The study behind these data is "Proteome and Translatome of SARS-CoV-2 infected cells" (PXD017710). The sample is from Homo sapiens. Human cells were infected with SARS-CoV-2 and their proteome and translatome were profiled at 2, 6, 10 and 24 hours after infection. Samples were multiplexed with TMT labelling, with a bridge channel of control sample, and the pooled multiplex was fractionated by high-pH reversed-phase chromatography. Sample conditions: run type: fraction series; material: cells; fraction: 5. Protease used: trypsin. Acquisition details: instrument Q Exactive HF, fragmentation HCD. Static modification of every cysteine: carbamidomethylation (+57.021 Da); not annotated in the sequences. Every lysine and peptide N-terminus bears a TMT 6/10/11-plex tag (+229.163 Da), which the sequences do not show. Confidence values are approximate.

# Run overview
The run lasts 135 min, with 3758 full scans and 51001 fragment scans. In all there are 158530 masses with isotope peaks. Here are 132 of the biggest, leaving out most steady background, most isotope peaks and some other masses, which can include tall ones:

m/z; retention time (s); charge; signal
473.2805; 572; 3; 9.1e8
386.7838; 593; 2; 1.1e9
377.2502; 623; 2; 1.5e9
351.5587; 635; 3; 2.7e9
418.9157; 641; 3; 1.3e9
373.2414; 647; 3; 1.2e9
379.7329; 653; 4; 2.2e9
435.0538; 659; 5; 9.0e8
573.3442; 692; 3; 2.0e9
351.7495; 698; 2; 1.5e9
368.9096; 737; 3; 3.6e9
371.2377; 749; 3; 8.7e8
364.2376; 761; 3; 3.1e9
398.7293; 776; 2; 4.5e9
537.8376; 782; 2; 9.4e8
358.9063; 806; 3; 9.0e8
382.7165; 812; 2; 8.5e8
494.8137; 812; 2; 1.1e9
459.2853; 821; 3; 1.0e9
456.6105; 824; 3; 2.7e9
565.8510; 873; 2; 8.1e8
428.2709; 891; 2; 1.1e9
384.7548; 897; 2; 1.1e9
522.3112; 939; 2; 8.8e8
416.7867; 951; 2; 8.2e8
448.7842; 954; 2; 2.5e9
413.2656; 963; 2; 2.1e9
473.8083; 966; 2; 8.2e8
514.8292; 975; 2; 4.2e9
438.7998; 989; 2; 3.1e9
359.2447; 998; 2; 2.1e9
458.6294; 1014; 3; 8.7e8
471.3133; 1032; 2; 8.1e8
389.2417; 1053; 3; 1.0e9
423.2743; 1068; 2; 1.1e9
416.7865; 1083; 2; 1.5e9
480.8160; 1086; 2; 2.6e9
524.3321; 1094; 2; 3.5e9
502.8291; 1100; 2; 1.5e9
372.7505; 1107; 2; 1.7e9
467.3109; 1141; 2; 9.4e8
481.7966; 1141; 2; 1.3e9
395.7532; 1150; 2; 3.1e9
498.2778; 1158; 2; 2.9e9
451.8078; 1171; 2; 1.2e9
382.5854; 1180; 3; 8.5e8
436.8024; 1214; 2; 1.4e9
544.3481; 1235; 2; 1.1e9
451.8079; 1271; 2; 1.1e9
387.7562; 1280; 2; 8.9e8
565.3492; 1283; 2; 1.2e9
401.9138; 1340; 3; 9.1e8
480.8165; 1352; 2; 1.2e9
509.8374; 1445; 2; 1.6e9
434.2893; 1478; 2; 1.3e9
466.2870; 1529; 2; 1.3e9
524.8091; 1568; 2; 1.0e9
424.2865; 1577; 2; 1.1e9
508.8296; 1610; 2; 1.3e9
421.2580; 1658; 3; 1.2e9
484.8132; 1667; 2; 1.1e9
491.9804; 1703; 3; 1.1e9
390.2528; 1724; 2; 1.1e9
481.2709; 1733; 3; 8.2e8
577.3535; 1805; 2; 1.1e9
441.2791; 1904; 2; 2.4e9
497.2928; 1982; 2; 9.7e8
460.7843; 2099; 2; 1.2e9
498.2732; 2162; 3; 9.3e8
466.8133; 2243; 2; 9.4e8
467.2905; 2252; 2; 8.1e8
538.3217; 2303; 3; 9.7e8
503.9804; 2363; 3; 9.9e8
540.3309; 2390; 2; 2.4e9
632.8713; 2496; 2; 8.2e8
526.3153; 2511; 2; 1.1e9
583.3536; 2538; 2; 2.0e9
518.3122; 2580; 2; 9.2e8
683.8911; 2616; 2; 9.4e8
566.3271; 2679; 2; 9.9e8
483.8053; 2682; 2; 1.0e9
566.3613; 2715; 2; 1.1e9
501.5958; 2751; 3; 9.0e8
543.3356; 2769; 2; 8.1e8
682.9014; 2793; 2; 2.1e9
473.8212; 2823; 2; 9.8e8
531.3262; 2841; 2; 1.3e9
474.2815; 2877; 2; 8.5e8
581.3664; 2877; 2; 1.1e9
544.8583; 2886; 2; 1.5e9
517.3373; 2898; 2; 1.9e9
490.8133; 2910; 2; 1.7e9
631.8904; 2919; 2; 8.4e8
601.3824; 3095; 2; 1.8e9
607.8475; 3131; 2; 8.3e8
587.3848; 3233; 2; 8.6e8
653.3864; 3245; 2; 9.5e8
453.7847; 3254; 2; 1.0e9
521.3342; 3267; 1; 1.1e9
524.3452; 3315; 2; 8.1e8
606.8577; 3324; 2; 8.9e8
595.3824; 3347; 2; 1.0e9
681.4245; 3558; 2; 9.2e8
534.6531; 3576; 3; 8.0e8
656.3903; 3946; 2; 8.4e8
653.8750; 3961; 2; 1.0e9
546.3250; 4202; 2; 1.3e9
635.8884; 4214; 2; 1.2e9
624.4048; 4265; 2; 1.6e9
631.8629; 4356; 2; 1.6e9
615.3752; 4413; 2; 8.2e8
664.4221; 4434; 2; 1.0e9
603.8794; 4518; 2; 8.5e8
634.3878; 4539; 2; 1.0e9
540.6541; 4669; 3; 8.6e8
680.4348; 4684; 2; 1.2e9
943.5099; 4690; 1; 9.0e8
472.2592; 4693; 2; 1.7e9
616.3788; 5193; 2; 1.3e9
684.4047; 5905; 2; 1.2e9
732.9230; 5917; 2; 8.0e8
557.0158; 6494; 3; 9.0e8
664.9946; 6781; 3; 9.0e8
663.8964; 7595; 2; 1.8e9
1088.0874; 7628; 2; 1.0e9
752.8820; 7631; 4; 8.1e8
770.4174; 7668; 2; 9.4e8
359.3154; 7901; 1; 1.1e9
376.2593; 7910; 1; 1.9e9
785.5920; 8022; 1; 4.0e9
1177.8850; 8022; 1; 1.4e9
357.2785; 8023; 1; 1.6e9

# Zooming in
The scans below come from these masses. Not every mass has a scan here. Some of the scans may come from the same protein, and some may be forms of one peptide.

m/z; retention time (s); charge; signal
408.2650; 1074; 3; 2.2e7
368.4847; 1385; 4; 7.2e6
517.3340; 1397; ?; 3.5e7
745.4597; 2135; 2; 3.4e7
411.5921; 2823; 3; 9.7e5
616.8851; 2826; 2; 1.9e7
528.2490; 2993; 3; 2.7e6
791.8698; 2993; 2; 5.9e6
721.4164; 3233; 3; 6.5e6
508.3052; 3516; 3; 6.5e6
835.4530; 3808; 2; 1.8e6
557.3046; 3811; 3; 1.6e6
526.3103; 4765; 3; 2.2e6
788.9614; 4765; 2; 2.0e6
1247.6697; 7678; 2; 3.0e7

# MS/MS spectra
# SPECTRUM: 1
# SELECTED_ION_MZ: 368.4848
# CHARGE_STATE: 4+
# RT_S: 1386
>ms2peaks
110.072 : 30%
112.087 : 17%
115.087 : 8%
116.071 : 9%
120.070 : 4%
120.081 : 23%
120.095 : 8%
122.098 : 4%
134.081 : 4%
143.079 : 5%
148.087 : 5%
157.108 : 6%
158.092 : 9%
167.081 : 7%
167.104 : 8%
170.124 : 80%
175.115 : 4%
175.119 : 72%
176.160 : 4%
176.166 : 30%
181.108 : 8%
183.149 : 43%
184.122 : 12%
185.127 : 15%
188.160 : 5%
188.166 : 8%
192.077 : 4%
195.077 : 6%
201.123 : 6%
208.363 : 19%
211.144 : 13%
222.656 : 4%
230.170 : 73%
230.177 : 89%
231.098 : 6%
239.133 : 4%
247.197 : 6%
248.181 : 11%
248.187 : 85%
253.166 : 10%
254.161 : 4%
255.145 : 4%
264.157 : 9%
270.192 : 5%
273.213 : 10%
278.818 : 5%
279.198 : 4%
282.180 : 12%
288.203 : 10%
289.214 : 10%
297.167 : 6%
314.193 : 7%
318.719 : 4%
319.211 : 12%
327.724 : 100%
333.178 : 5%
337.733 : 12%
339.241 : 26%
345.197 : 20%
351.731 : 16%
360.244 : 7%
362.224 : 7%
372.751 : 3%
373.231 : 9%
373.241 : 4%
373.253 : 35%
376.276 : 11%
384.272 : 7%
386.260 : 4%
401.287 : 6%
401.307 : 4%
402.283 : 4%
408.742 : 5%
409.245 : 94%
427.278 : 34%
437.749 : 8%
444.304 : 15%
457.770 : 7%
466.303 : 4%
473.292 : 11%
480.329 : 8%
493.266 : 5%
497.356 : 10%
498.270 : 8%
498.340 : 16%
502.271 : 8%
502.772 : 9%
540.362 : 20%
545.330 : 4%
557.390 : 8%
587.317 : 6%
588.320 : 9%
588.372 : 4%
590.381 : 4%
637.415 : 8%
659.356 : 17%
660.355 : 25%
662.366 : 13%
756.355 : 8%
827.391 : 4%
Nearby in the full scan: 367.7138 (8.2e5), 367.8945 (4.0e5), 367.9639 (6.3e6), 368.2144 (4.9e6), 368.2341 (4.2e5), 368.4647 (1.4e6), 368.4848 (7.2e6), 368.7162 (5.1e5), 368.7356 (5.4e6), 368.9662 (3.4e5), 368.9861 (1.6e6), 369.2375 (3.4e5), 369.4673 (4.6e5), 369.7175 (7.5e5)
Possible sequences: {"DKDPILRR": "99%"}
From: 26S proteasome non-ATPase regulatory subunit 1 (PSMD1, Q99460)
Ions assigned:
175.119: y1 +R
444.304: y3 +LR
222.656: y3 2+
557.390: y4 +I
279.198: y4 2+
327.724: y5 2+ +P
345.197: b1 +D
351.731: b2 2+ +K
409.245: b3 2+ +D
457.770: b4 2+ +P
157.108: y1-H2O
158.092: y1-NH3
314.193: y2-NH3
427.278: y3-NH3
540.362: y4-NH3
637.415: y5-NH3
319.211: y5-NH3 2+
480.329: PILR internal
112.087: R-NH3 immonium
230.170: intact tag

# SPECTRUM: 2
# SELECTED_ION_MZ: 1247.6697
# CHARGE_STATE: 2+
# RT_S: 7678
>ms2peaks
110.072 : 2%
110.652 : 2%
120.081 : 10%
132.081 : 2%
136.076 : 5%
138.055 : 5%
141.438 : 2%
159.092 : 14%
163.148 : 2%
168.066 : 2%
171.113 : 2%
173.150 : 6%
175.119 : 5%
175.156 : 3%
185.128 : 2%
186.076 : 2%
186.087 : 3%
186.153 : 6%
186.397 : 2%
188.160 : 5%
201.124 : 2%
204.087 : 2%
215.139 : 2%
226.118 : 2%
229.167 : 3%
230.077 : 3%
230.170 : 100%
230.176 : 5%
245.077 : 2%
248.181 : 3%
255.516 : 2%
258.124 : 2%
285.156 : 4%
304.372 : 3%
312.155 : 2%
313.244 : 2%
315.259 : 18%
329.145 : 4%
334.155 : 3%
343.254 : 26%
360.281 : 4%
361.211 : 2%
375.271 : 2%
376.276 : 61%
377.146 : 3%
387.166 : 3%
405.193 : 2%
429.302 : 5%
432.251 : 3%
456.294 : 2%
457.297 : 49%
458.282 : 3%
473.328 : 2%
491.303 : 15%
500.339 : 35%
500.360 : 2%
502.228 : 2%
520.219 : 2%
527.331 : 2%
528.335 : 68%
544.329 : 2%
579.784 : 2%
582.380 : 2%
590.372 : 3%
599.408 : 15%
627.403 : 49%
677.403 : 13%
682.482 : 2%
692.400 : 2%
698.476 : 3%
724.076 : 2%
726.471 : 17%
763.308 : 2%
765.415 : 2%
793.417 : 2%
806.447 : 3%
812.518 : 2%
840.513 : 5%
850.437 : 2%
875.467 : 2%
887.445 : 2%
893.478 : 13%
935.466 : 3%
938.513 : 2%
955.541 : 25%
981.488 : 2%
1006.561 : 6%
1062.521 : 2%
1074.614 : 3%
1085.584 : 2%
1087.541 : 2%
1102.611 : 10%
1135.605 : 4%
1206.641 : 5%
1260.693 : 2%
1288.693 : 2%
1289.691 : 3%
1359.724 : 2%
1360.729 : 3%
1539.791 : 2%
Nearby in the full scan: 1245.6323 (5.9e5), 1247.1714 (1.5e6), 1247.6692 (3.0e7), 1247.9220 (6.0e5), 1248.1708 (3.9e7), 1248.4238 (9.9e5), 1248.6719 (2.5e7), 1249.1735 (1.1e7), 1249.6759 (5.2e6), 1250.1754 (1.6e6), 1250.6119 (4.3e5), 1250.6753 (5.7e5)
Possible sequences: {"LNAVVNDFWAEISESVDK": "99%"}
From: 26S proteasome non-ATPase regulatory subunit 1 (PSMD1, Q99460)
Ions assigned:
376.276: y1 +K
491.303: y2 +D
590.372: y3 +V
677.403: y4 +S
806.447: y5 +E
893.478: y6 +S
1006.561: y7 +I
1135.605: y8 +E
1206.641: y9 +A
1539.791: y11 +FW
343.254: b1 +L
457.297: b2 +N
528.335: b3 +A
627.403: b4 +V
726.471: b5 +V
840.513: b6 +N
955.541: b7 +D
1102.611: b8 +F
1288.693: b9 +W
1359.724: b10 +A
875.467: y6-H2O
938.513: b7-NH3
1085.584: b8-NH3
315.259: a1
429.302: a2
500.339: a3
599.408: a4
698.476: a5
812.518: a6
1074.614: a8
1260.693: a9
171.113: AV internal
186.087: NA internal
201.124: IS internal
230.077: ND internal
258.124: WA internal
285.156: NAV internal
329.145: VND internal
334.155: FW internal
377.146: NDF internal
387.166: WAE internal
405.193: FWA internal
520.219: DFWA internal
120.081: F immonium
159.092: W immonium
230.170: intact tag
1289.691: b9 isotope
1360.729: b10 isotope

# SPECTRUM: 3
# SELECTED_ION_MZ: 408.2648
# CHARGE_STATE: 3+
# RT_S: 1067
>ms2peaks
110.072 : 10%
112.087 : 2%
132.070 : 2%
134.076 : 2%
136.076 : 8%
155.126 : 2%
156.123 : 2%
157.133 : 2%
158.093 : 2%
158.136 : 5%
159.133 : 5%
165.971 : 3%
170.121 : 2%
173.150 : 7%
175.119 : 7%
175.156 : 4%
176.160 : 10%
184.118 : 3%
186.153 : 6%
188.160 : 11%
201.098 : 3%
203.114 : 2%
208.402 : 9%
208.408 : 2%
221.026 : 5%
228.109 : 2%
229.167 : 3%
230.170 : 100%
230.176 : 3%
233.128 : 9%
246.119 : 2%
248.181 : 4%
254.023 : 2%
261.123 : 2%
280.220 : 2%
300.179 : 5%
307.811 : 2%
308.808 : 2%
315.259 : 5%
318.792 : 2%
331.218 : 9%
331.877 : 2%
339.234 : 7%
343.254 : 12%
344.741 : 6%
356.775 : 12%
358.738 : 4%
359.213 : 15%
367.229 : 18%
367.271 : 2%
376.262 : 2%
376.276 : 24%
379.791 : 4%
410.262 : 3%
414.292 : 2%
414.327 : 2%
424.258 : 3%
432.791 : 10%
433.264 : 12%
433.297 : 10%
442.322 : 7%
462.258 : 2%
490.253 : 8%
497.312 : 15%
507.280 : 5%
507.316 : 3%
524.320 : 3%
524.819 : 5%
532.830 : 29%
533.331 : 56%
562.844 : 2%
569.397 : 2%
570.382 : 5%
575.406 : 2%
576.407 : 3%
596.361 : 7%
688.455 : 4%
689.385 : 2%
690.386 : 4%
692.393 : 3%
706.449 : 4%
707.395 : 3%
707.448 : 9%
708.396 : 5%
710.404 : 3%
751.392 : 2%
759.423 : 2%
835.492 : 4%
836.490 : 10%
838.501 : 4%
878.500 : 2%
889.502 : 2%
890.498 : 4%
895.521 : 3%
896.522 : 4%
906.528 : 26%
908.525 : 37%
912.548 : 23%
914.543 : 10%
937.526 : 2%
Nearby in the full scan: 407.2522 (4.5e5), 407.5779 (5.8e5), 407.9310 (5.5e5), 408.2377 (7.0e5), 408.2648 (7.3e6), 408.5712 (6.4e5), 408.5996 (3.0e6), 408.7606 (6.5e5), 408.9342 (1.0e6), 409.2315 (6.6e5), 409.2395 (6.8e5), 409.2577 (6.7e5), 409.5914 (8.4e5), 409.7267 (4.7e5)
Possible sequences: no confident match

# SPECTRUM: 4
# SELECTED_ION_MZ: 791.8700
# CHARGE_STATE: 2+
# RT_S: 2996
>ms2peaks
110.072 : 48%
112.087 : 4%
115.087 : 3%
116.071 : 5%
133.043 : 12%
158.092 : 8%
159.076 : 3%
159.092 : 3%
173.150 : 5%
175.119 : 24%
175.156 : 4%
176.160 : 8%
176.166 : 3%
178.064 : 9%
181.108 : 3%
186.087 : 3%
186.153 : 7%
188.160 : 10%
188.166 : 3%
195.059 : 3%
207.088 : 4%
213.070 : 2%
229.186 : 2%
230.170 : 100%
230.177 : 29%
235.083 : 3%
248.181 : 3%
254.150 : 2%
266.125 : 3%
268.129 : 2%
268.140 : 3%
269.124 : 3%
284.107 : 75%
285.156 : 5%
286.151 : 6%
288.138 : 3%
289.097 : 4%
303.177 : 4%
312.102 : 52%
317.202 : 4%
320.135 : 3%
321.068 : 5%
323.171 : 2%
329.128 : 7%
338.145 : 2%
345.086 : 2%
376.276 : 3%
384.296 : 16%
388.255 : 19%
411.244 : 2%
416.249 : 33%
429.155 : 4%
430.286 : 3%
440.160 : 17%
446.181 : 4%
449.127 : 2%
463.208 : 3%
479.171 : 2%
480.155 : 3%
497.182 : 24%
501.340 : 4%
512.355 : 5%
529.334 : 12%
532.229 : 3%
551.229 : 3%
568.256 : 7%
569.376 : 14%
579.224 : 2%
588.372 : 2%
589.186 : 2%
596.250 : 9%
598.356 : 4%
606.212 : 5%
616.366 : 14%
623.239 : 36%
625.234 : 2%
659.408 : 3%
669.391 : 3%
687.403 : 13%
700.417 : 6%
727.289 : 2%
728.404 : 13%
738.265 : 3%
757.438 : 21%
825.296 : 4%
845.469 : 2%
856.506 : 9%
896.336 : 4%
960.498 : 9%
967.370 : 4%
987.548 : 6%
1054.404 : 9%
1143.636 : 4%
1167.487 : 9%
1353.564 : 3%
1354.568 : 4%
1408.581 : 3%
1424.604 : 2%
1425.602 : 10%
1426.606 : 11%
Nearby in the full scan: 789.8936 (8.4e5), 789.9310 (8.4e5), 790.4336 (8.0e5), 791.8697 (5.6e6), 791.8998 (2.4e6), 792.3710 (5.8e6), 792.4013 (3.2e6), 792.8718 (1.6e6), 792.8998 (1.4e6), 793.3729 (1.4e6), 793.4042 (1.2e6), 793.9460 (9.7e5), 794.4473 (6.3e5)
Possible sequences: {"WLSAASDCCQR": "99%"}
From: Isoform 2 of Band 4.1-like protein 5 (EPB41L5, Q9HCM4-2)
Ions assigned:
175.119: y1 +R
303.177: y2 +Q
463.208: y3 +C
623.239: y4 +C
738.265: y5 +D
825.296: y6 +S
896.336: y7 +A
967.370: y8 +A
1054.404: y9 +S
1167.487: y10 +L
416.249: b1 +W
529.334: b2 +L
616.366: b3 +S
687.403: b4 +A
845.469: b6 +AS
960.498: b7 +D
158.092: y1-NH3
286.151: y2-NH3
446.181: y3-NH3
606.212: y4-NH3
440.160: y7-NH3 2+
598.356: b3-H2O
669.391: b4-H2O
388.255: a1
501.340: a2
588.372: a3
659.408: a4
449.127: CCQ internal
112.087: R-NH3 immonium
133.043: C(cam) immonium
159.092: W immonium
230.170: intact tag

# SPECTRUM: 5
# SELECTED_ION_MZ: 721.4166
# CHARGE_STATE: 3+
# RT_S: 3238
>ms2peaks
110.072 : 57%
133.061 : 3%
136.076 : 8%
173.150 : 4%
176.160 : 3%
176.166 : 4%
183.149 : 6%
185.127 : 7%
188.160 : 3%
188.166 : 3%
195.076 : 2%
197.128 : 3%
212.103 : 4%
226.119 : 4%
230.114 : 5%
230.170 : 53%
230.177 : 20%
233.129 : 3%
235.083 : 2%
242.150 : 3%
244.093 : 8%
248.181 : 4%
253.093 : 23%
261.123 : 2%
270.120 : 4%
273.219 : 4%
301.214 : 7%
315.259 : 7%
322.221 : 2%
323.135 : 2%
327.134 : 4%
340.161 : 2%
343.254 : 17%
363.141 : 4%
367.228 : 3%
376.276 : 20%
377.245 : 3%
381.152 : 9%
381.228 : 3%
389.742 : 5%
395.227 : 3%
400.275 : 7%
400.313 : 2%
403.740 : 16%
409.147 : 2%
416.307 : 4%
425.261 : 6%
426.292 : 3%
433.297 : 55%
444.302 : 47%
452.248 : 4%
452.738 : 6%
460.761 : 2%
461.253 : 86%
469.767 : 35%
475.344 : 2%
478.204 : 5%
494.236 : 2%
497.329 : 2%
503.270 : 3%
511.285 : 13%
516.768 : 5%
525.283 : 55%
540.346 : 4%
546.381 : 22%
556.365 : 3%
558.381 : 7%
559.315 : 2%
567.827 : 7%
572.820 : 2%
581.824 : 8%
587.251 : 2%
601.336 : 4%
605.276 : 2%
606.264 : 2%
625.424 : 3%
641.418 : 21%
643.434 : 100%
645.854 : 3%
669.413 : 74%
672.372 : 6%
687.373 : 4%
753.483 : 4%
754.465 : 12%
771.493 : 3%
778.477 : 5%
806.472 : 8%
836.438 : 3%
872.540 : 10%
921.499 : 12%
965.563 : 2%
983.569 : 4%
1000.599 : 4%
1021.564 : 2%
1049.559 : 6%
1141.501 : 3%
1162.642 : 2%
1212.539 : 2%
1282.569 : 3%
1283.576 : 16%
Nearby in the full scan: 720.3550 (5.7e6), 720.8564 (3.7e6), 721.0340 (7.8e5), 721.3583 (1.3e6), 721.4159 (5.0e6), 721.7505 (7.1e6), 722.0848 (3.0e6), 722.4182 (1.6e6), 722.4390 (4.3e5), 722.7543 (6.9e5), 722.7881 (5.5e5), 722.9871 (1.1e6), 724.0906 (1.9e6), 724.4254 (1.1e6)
Possible sequences: {"LTPQHDQIQTQPLGK": "99%"}
From: mRNA-decapping enzyme 1A (DCP1A, Q9NPI6)
Ions assigned:
376.276: y1 +K
433.297: y2 +G
546.381: y3 +L
643.434: y4 +P
322.221: y4 2+
771.493: y5 +Q
872.540: y6 +T
1000.599: y7 +Q
343.254: b1 +L
444.302: b2 +T
669.413: b4 +PQ
806.472: b5 +H
403.740: b5 2+
921.499: b6 +D
461.253: b6 2+
1049.559: b7 +Q
525.283: b7 2+
1162.642: b8 +I
581.824: b8 2+
645.854: b9 2+ +Q
625.424: y4-H2O
754.465: y5-NH3
983.569: y7-NH3
426.292: b2-H2O
395.227: b5-NH3 2+
452.248: b6-H2O 2+
452.738: b6-NH3 2+
516.768: b7-NH3 2+
572.820: b8-H2O 2+
687.373: b10-H2O 2+
315.259: a1
416.307: a2
641.418: a4
778.477: a5
1021.564: a7
212.103: QT-H2O internal
226.119: PQ internal
230.114: QT internal
242.150: QI internal
244.093: DQ internal
253.093: HD internal
381.152: QHD internal
478.204: PQHD internal
494.236: HDQI internal
606.264: PQHDQ internal
110.072: H immonium
230.170: intact tag

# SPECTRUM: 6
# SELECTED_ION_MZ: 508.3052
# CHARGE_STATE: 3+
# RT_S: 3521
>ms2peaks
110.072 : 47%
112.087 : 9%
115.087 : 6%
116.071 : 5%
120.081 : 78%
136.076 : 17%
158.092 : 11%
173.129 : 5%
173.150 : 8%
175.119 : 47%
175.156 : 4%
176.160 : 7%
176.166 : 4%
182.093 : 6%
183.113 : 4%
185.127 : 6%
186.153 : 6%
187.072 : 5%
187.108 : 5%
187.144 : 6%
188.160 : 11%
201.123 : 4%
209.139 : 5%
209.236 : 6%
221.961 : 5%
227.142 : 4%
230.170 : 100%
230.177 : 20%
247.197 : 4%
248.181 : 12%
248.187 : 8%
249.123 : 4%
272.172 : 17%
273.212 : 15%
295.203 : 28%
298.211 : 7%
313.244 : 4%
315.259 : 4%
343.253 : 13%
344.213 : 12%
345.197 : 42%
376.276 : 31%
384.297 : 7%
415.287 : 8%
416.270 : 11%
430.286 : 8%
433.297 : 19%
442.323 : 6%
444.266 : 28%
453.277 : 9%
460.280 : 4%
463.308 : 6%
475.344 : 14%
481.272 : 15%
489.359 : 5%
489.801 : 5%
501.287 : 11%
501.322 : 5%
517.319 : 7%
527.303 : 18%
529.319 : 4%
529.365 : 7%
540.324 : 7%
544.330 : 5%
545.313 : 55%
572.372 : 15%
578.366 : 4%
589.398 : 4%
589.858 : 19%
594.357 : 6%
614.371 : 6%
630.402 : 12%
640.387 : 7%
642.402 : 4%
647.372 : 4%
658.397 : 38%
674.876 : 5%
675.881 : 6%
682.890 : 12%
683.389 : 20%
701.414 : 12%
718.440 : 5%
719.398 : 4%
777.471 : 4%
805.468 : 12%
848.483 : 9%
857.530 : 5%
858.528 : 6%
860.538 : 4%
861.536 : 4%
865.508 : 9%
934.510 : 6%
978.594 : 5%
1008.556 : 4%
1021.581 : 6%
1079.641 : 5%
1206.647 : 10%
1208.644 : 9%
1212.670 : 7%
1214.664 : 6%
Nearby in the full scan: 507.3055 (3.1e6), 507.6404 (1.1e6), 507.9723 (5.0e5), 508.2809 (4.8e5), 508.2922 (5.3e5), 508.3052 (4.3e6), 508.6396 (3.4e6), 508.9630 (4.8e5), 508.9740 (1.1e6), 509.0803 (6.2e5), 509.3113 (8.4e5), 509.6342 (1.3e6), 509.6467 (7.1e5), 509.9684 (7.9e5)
Possible sequences: {"DVTLFEGKR": "99%"}
From: Queuosine 5'-phosphate N-glycosylase/hydrolase (QNG1, Q5T6V5)
Ions assigned:
175.119: y1 +R
589.398: y3 +GK
295.203: y3 2+
718.440: y4 +E
865.508: y5 +F
978.594: y6 +L
489.801: y6 2+
1079.641: y7 +T
540.324: y7 2+
589.858: y8 2+ +V
345.197: b1 +D
444.266: b2 +V
545.313: b3 +T
658.397: b4 +L
805.468: b5 +F
934.510: b6 +E
158.092: y1-NH3
572.372: y3-NH3
701.414: y4-NH3
848.483: y5-NH3
527.303: b3-H2O
640.387: b4-H2O
416.270: a2
517.319: a3
630.402: a4
777.471: a5
173.129: VT-CO internal
183.113: VT-H2O internal
187.072: EG internal
201.123: VT internal
415.287: GK internal
544.330: EGK internal
112.087: R-NH3 immonium
120.081: F immonium
230.170: intact tag

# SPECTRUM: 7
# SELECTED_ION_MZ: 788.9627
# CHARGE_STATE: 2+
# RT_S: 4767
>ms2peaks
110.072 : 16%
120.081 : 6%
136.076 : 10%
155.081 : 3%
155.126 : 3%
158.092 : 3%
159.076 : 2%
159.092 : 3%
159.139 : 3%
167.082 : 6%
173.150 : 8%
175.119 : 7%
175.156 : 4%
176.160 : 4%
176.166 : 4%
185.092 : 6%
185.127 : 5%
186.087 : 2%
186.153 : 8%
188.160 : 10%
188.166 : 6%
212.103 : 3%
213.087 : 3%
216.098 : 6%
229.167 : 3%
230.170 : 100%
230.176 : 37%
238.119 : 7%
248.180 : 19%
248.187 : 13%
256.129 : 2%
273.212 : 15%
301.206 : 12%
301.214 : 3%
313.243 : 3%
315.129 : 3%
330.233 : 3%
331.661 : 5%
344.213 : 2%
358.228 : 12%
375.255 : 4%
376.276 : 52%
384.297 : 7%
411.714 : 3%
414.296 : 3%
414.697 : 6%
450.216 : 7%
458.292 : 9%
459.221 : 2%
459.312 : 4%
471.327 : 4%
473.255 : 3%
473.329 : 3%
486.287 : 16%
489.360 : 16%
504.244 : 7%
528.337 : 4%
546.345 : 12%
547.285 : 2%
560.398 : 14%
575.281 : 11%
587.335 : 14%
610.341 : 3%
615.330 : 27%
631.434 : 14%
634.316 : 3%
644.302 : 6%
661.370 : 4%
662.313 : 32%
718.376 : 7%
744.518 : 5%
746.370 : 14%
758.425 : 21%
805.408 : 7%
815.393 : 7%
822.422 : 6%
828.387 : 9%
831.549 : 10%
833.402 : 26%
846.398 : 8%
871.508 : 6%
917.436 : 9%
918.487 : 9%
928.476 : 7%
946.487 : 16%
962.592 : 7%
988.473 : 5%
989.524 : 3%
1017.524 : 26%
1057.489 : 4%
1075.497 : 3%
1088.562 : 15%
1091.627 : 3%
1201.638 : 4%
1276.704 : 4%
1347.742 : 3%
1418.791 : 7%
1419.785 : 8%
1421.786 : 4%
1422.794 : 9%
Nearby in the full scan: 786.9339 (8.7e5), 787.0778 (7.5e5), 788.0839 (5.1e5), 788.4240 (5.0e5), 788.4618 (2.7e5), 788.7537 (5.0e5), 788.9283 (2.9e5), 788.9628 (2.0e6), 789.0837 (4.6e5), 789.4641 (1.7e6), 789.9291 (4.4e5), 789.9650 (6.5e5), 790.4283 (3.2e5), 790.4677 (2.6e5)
Possible sequences: {"AGQEMSLAALK": "99%"}
From: mRNA-decapping enzyme 1A (DCP1A, Q9NPI6)
Ions assigned:
376.276: y1 +K
489.360: y2 +L
560.398: y3 +A
631.434: y4 +A
744.518: y5 +L
831.549: y6 +S
962.592: y7 +M
1091.627: y8 +E
1276.704: y10 +GQ
301.206: b1 +A
358.228: b2 +G
486.287: b3 +Q
615.330: b4 +E
746.370: b5 +M
833.402: b6 +S
946.487: b7 +L
1017.524: b8 +A
1088.562: b9 +A
1201.638: b10 +L
815.393: b6-H2O
928.476: b7-H2O
273.212: a1
330.233: a2
458.292: a3
587.335: a4
718.376: a5
805.408: a6
918.487: a7
989.524: a8
315.129: GQE internal
230.170: intact tag

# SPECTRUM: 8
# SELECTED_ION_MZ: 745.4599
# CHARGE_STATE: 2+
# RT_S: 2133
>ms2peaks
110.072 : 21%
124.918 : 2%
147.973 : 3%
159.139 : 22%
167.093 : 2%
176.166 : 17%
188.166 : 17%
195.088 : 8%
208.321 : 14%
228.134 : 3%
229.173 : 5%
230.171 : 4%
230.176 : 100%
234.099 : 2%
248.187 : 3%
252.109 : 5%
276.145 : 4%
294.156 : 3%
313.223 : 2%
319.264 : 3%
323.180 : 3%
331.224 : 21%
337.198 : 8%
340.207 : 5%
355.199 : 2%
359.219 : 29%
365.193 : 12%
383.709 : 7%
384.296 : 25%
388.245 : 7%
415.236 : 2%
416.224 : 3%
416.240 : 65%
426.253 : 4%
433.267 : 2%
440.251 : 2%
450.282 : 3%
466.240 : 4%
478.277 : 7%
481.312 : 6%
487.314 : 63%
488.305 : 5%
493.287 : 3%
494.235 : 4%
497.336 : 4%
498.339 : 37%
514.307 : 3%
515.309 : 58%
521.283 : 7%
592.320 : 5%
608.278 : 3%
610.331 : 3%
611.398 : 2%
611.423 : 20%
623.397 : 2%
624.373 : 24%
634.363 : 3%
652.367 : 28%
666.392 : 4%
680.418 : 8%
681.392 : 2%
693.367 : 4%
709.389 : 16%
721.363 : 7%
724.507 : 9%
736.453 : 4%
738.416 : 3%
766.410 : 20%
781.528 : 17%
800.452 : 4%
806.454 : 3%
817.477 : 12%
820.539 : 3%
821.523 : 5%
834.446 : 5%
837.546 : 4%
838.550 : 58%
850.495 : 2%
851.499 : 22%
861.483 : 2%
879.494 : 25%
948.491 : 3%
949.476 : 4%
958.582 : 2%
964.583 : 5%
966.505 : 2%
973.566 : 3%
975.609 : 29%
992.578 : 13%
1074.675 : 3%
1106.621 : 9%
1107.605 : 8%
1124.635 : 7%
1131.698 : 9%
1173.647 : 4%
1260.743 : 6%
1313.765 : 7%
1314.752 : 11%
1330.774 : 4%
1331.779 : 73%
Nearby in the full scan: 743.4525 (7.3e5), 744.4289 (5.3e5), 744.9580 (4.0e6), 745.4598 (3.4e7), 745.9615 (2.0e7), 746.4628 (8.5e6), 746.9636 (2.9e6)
Possible sequences: unknown

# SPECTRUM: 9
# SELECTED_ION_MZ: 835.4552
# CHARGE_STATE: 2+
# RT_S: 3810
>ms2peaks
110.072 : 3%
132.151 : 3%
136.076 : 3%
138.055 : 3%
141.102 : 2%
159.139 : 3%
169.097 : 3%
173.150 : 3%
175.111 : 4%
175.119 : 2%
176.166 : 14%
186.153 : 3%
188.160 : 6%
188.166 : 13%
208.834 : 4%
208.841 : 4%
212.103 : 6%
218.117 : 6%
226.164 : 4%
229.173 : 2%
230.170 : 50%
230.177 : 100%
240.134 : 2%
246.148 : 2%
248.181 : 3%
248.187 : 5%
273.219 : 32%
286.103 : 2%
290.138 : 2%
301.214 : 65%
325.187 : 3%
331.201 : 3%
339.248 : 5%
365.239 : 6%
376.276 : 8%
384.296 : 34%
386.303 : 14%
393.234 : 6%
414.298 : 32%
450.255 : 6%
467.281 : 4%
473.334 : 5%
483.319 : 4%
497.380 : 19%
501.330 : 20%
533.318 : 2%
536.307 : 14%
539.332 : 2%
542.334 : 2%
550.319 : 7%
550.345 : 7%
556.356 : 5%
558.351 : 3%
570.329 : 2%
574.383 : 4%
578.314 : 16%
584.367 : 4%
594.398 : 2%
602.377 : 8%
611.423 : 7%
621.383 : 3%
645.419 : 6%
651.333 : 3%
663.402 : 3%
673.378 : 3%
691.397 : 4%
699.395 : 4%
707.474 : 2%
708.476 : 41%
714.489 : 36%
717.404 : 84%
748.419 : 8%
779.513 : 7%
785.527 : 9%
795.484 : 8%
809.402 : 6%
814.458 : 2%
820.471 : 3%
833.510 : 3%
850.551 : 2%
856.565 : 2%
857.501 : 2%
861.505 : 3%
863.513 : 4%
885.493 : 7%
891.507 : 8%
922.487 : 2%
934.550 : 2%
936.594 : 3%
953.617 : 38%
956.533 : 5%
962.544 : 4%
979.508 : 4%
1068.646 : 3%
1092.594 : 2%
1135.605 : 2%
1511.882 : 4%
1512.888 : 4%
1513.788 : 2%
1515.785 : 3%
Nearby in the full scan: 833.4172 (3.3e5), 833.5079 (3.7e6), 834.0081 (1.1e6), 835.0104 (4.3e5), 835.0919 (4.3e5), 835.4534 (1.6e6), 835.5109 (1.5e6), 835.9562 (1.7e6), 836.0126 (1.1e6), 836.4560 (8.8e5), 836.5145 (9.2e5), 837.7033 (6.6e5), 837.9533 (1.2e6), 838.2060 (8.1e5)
Possible sequences: {"YGQLGLGTDCK": "90%"}
From: Probable E3 ubiquitin-protein ligase HERC4 (HERC4, Q5GLZ8)
Ions assigned:
376.276: y1 +K
536.307: y2 +C
651.333: y3 +D
809.402: y5 +GT
922.487: y6 +L
979.508: y7 +G
1092.594: y8 +L
393.234: b1 +Y
450.255: b2 +G
578.314: b3 +Q
691.397: b4 +L
748.419: b5 +G
861.505: b6 +L
365.239: a1
550.319: a3
663.402: a4
833.510: a6
136.076: Y immonium
230.170: intact tag

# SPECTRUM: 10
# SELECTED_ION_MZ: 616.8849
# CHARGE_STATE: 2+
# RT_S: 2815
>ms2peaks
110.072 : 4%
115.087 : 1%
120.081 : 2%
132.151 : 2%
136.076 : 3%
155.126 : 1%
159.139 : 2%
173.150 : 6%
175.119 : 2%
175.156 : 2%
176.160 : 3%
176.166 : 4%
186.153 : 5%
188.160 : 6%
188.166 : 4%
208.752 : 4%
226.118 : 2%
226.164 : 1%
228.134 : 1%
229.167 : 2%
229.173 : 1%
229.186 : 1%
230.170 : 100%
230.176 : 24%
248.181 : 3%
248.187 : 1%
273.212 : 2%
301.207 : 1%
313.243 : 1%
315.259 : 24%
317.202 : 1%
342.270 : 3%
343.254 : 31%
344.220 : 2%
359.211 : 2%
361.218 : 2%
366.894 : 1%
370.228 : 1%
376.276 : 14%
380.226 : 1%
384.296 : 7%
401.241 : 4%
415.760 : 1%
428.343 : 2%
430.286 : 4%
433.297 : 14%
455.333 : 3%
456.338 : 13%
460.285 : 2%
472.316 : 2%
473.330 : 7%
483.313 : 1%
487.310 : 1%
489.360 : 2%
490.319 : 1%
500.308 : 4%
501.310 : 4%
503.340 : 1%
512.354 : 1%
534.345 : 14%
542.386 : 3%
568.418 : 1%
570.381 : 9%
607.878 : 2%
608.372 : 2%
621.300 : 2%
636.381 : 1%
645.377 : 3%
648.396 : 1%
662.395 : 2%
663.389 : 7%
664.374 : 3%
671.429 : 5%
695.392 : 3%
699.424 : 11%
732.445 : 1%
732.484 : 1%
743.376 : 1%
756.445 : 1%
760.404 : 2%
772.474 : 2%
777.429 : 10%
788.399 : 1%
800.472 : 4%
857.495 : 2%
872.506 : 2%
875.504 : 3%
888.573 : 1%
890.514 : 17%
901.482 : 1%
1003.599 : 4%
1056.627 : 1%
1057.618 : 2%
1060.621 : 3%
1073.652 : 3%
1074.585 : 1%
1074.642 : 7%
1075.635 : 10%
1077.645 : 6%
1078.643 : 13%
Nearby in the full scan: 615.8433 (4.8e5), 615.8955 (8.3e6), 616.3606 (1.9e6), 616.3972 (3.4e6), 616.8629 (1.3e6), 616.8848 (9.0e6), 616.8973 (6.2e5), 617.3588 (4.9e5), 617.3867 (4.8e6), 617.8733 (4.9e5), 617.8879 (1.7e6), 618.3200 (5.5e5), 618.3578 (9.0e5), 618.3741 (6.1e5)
Possible sequences: {"ILNETGK": "99%"}
From: Queuosine 5'-phosphate N-glycosylase/hydrolase (QNG1, Q5T6V5)
Ions assigned:
376.276: y1 +K
433.297: y2 +G
534.345: y3 +T
663.389: y4 +E
777.429: y5 +N
890.514: y6 +L
343.254: b1 +I
456.338: b2 +L
570.381: b3 +N
699.424: b4 +E
800.472: b5 +T
857.495: b6 +G
645.377: y4-H2O
760.404: y5-NH3
872.506: y6-H2O
315.259: a1
428.343: a2
542.386: a3
671.429: a4
772.474: a5
607.878: prec-H2O 2+
608.372: prec-NH3 2+
230.170: intact tag

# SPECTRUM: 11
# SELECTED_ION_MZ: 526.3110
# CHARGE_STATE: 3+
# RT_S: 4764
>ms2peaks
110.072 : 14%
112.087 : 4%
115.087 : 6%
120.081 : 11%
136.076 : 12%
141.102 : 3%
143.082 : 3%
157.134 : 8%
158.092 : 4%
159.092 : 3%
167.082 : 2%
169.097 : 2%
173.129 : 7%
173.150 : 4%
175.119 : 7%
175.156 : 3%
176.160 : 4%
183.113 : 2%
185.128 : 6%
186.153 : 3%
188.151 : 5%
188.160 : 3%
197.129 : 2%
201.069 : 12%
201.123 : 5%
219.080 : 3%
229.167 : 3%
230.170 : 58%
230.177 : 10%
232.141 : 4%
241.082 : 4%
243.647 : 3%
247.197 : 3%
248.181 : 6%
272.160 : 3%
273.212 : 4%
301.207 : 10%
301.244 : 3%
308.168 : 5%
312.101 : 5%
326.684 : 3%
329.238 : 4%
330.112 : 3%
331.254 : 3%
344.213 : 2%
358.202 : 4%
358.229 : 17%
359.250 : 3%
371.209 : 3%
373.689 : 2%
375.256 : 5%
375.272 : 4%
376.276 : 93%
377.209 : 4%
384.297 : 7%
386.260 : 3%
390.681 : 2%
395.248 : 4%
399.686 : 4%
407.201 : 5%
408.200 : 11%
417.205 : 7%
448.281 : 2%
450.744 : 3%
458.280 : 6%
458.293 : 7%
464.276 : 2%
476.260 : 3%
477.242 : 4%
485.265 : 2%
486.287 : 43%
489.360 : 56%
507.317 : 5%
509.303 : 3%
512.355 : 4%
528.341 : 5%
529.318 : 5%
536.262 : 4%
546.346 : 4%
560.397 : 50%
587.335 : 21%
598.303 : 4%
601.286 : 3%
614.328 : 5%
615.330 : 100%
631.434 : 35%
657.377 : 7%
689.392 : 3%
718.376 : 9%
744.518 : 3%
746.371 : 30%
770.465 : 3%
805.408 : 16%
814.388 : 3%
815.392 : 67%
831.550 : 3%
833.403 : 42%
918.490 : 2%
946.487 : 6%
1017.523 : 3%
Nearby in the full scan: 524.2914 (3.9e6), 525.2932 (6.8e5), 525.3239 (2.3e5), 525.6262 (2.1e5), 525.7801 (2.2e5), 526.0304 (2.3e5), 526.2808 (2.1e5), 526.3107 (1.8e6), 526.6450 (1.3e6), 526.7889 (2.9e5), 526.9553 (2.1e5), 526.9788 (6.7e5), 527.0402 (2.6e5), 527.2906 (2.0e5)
The same neutral mass as scan 7, at another charge and at about the same time. Recurring here: scan 7's b7, b8, y1, y2, y3, y4, y5 and y6.
Possible sequences: {"AGQEMSLAALK": "99%"}
From: mRNA-decapping enzyme 1A (DCP1A, Q9NPI6)
Ions assigned:
376.276: y1 +K
489.360: y2 +L
560.397: y3 +A
631.434: y4 +A
744.518: y5 +L
831.550: y6 +S
301.207: b1 +A
358.229: b2 +G
486.287: b3 +Q
615.330: b4 +E
746.371: b5 +M
833.403: b6 +S
946.487: b7 +L
1017.523: b8 +A
359.250: y1-NH3
598.303: b4-NH3
815.392: b6-H2O
273.212: a1
458.293: a3
587.335: a4
718.376: a5
805.408: a6
918.490: a7
115.087: AA-CO internal
143.082: AA internal
157.134: LA-CO internal
173.129: SL-CO internal
183.113: SL-H2O internal
185.128: LA internal
201.069: MS-H2O internal
201.123: SL internal
219.080: MS internal
272.160: SLA internal
230.170: intact tag

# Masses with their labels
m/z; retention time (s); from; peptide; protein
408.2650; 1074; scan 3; unlabelled; -
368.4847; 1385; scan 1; DKDPILRR; PSMD1
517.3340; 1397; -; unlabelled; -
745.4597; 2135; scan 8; unlabelled; -
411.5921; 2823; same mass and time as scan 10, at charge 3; ILNETGK; QNG1
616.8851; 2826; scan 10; ILNETGK; QNG1
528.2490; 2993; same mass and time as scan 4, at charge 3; WLSAASDCCQR; EPB41L5
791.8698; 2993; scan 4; WLSAASDCCQR; EPB41L5
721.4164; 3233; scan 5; LTPQHDQIQTQPLGK; DCP1A
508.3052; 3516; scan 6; DVTLFEGKR; QNG1
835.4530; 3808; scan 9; YGQLGLGTDCK; HERC4
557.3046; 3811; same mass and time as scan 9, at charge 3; YGQLGLGTDCK; HERC4
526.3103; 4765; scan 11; AGQEMSLAALK; DCP1A
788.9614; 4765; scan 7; AGQEMSLAALK; DCP1A
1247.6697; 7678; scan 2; LNAVVNDFWAEISESVDK; PSMD1

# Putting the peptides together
- Scans 1 and 2: 2 peptides of 26S proteasome non-ATPase regulatory subunit 1 (PSMD1, Q99460). These scans cover residues 27-44 and 573-580 of its 953 residues.
- Scans 5, 7 and 11: 2 peptides of mRNA-decapping enzyme 1A (DCP1A, Q9NPI6). These scans cover residues 7-17 and 400-414 of its 582 residues.
- Scans 6 and 10: 2 peptides of Queuosine 5'-phosphate N-glycosylase/hydrolase (QNG1, Q5T6V5). These scans cover residues 151-157 and 194-202 of its 341 residues.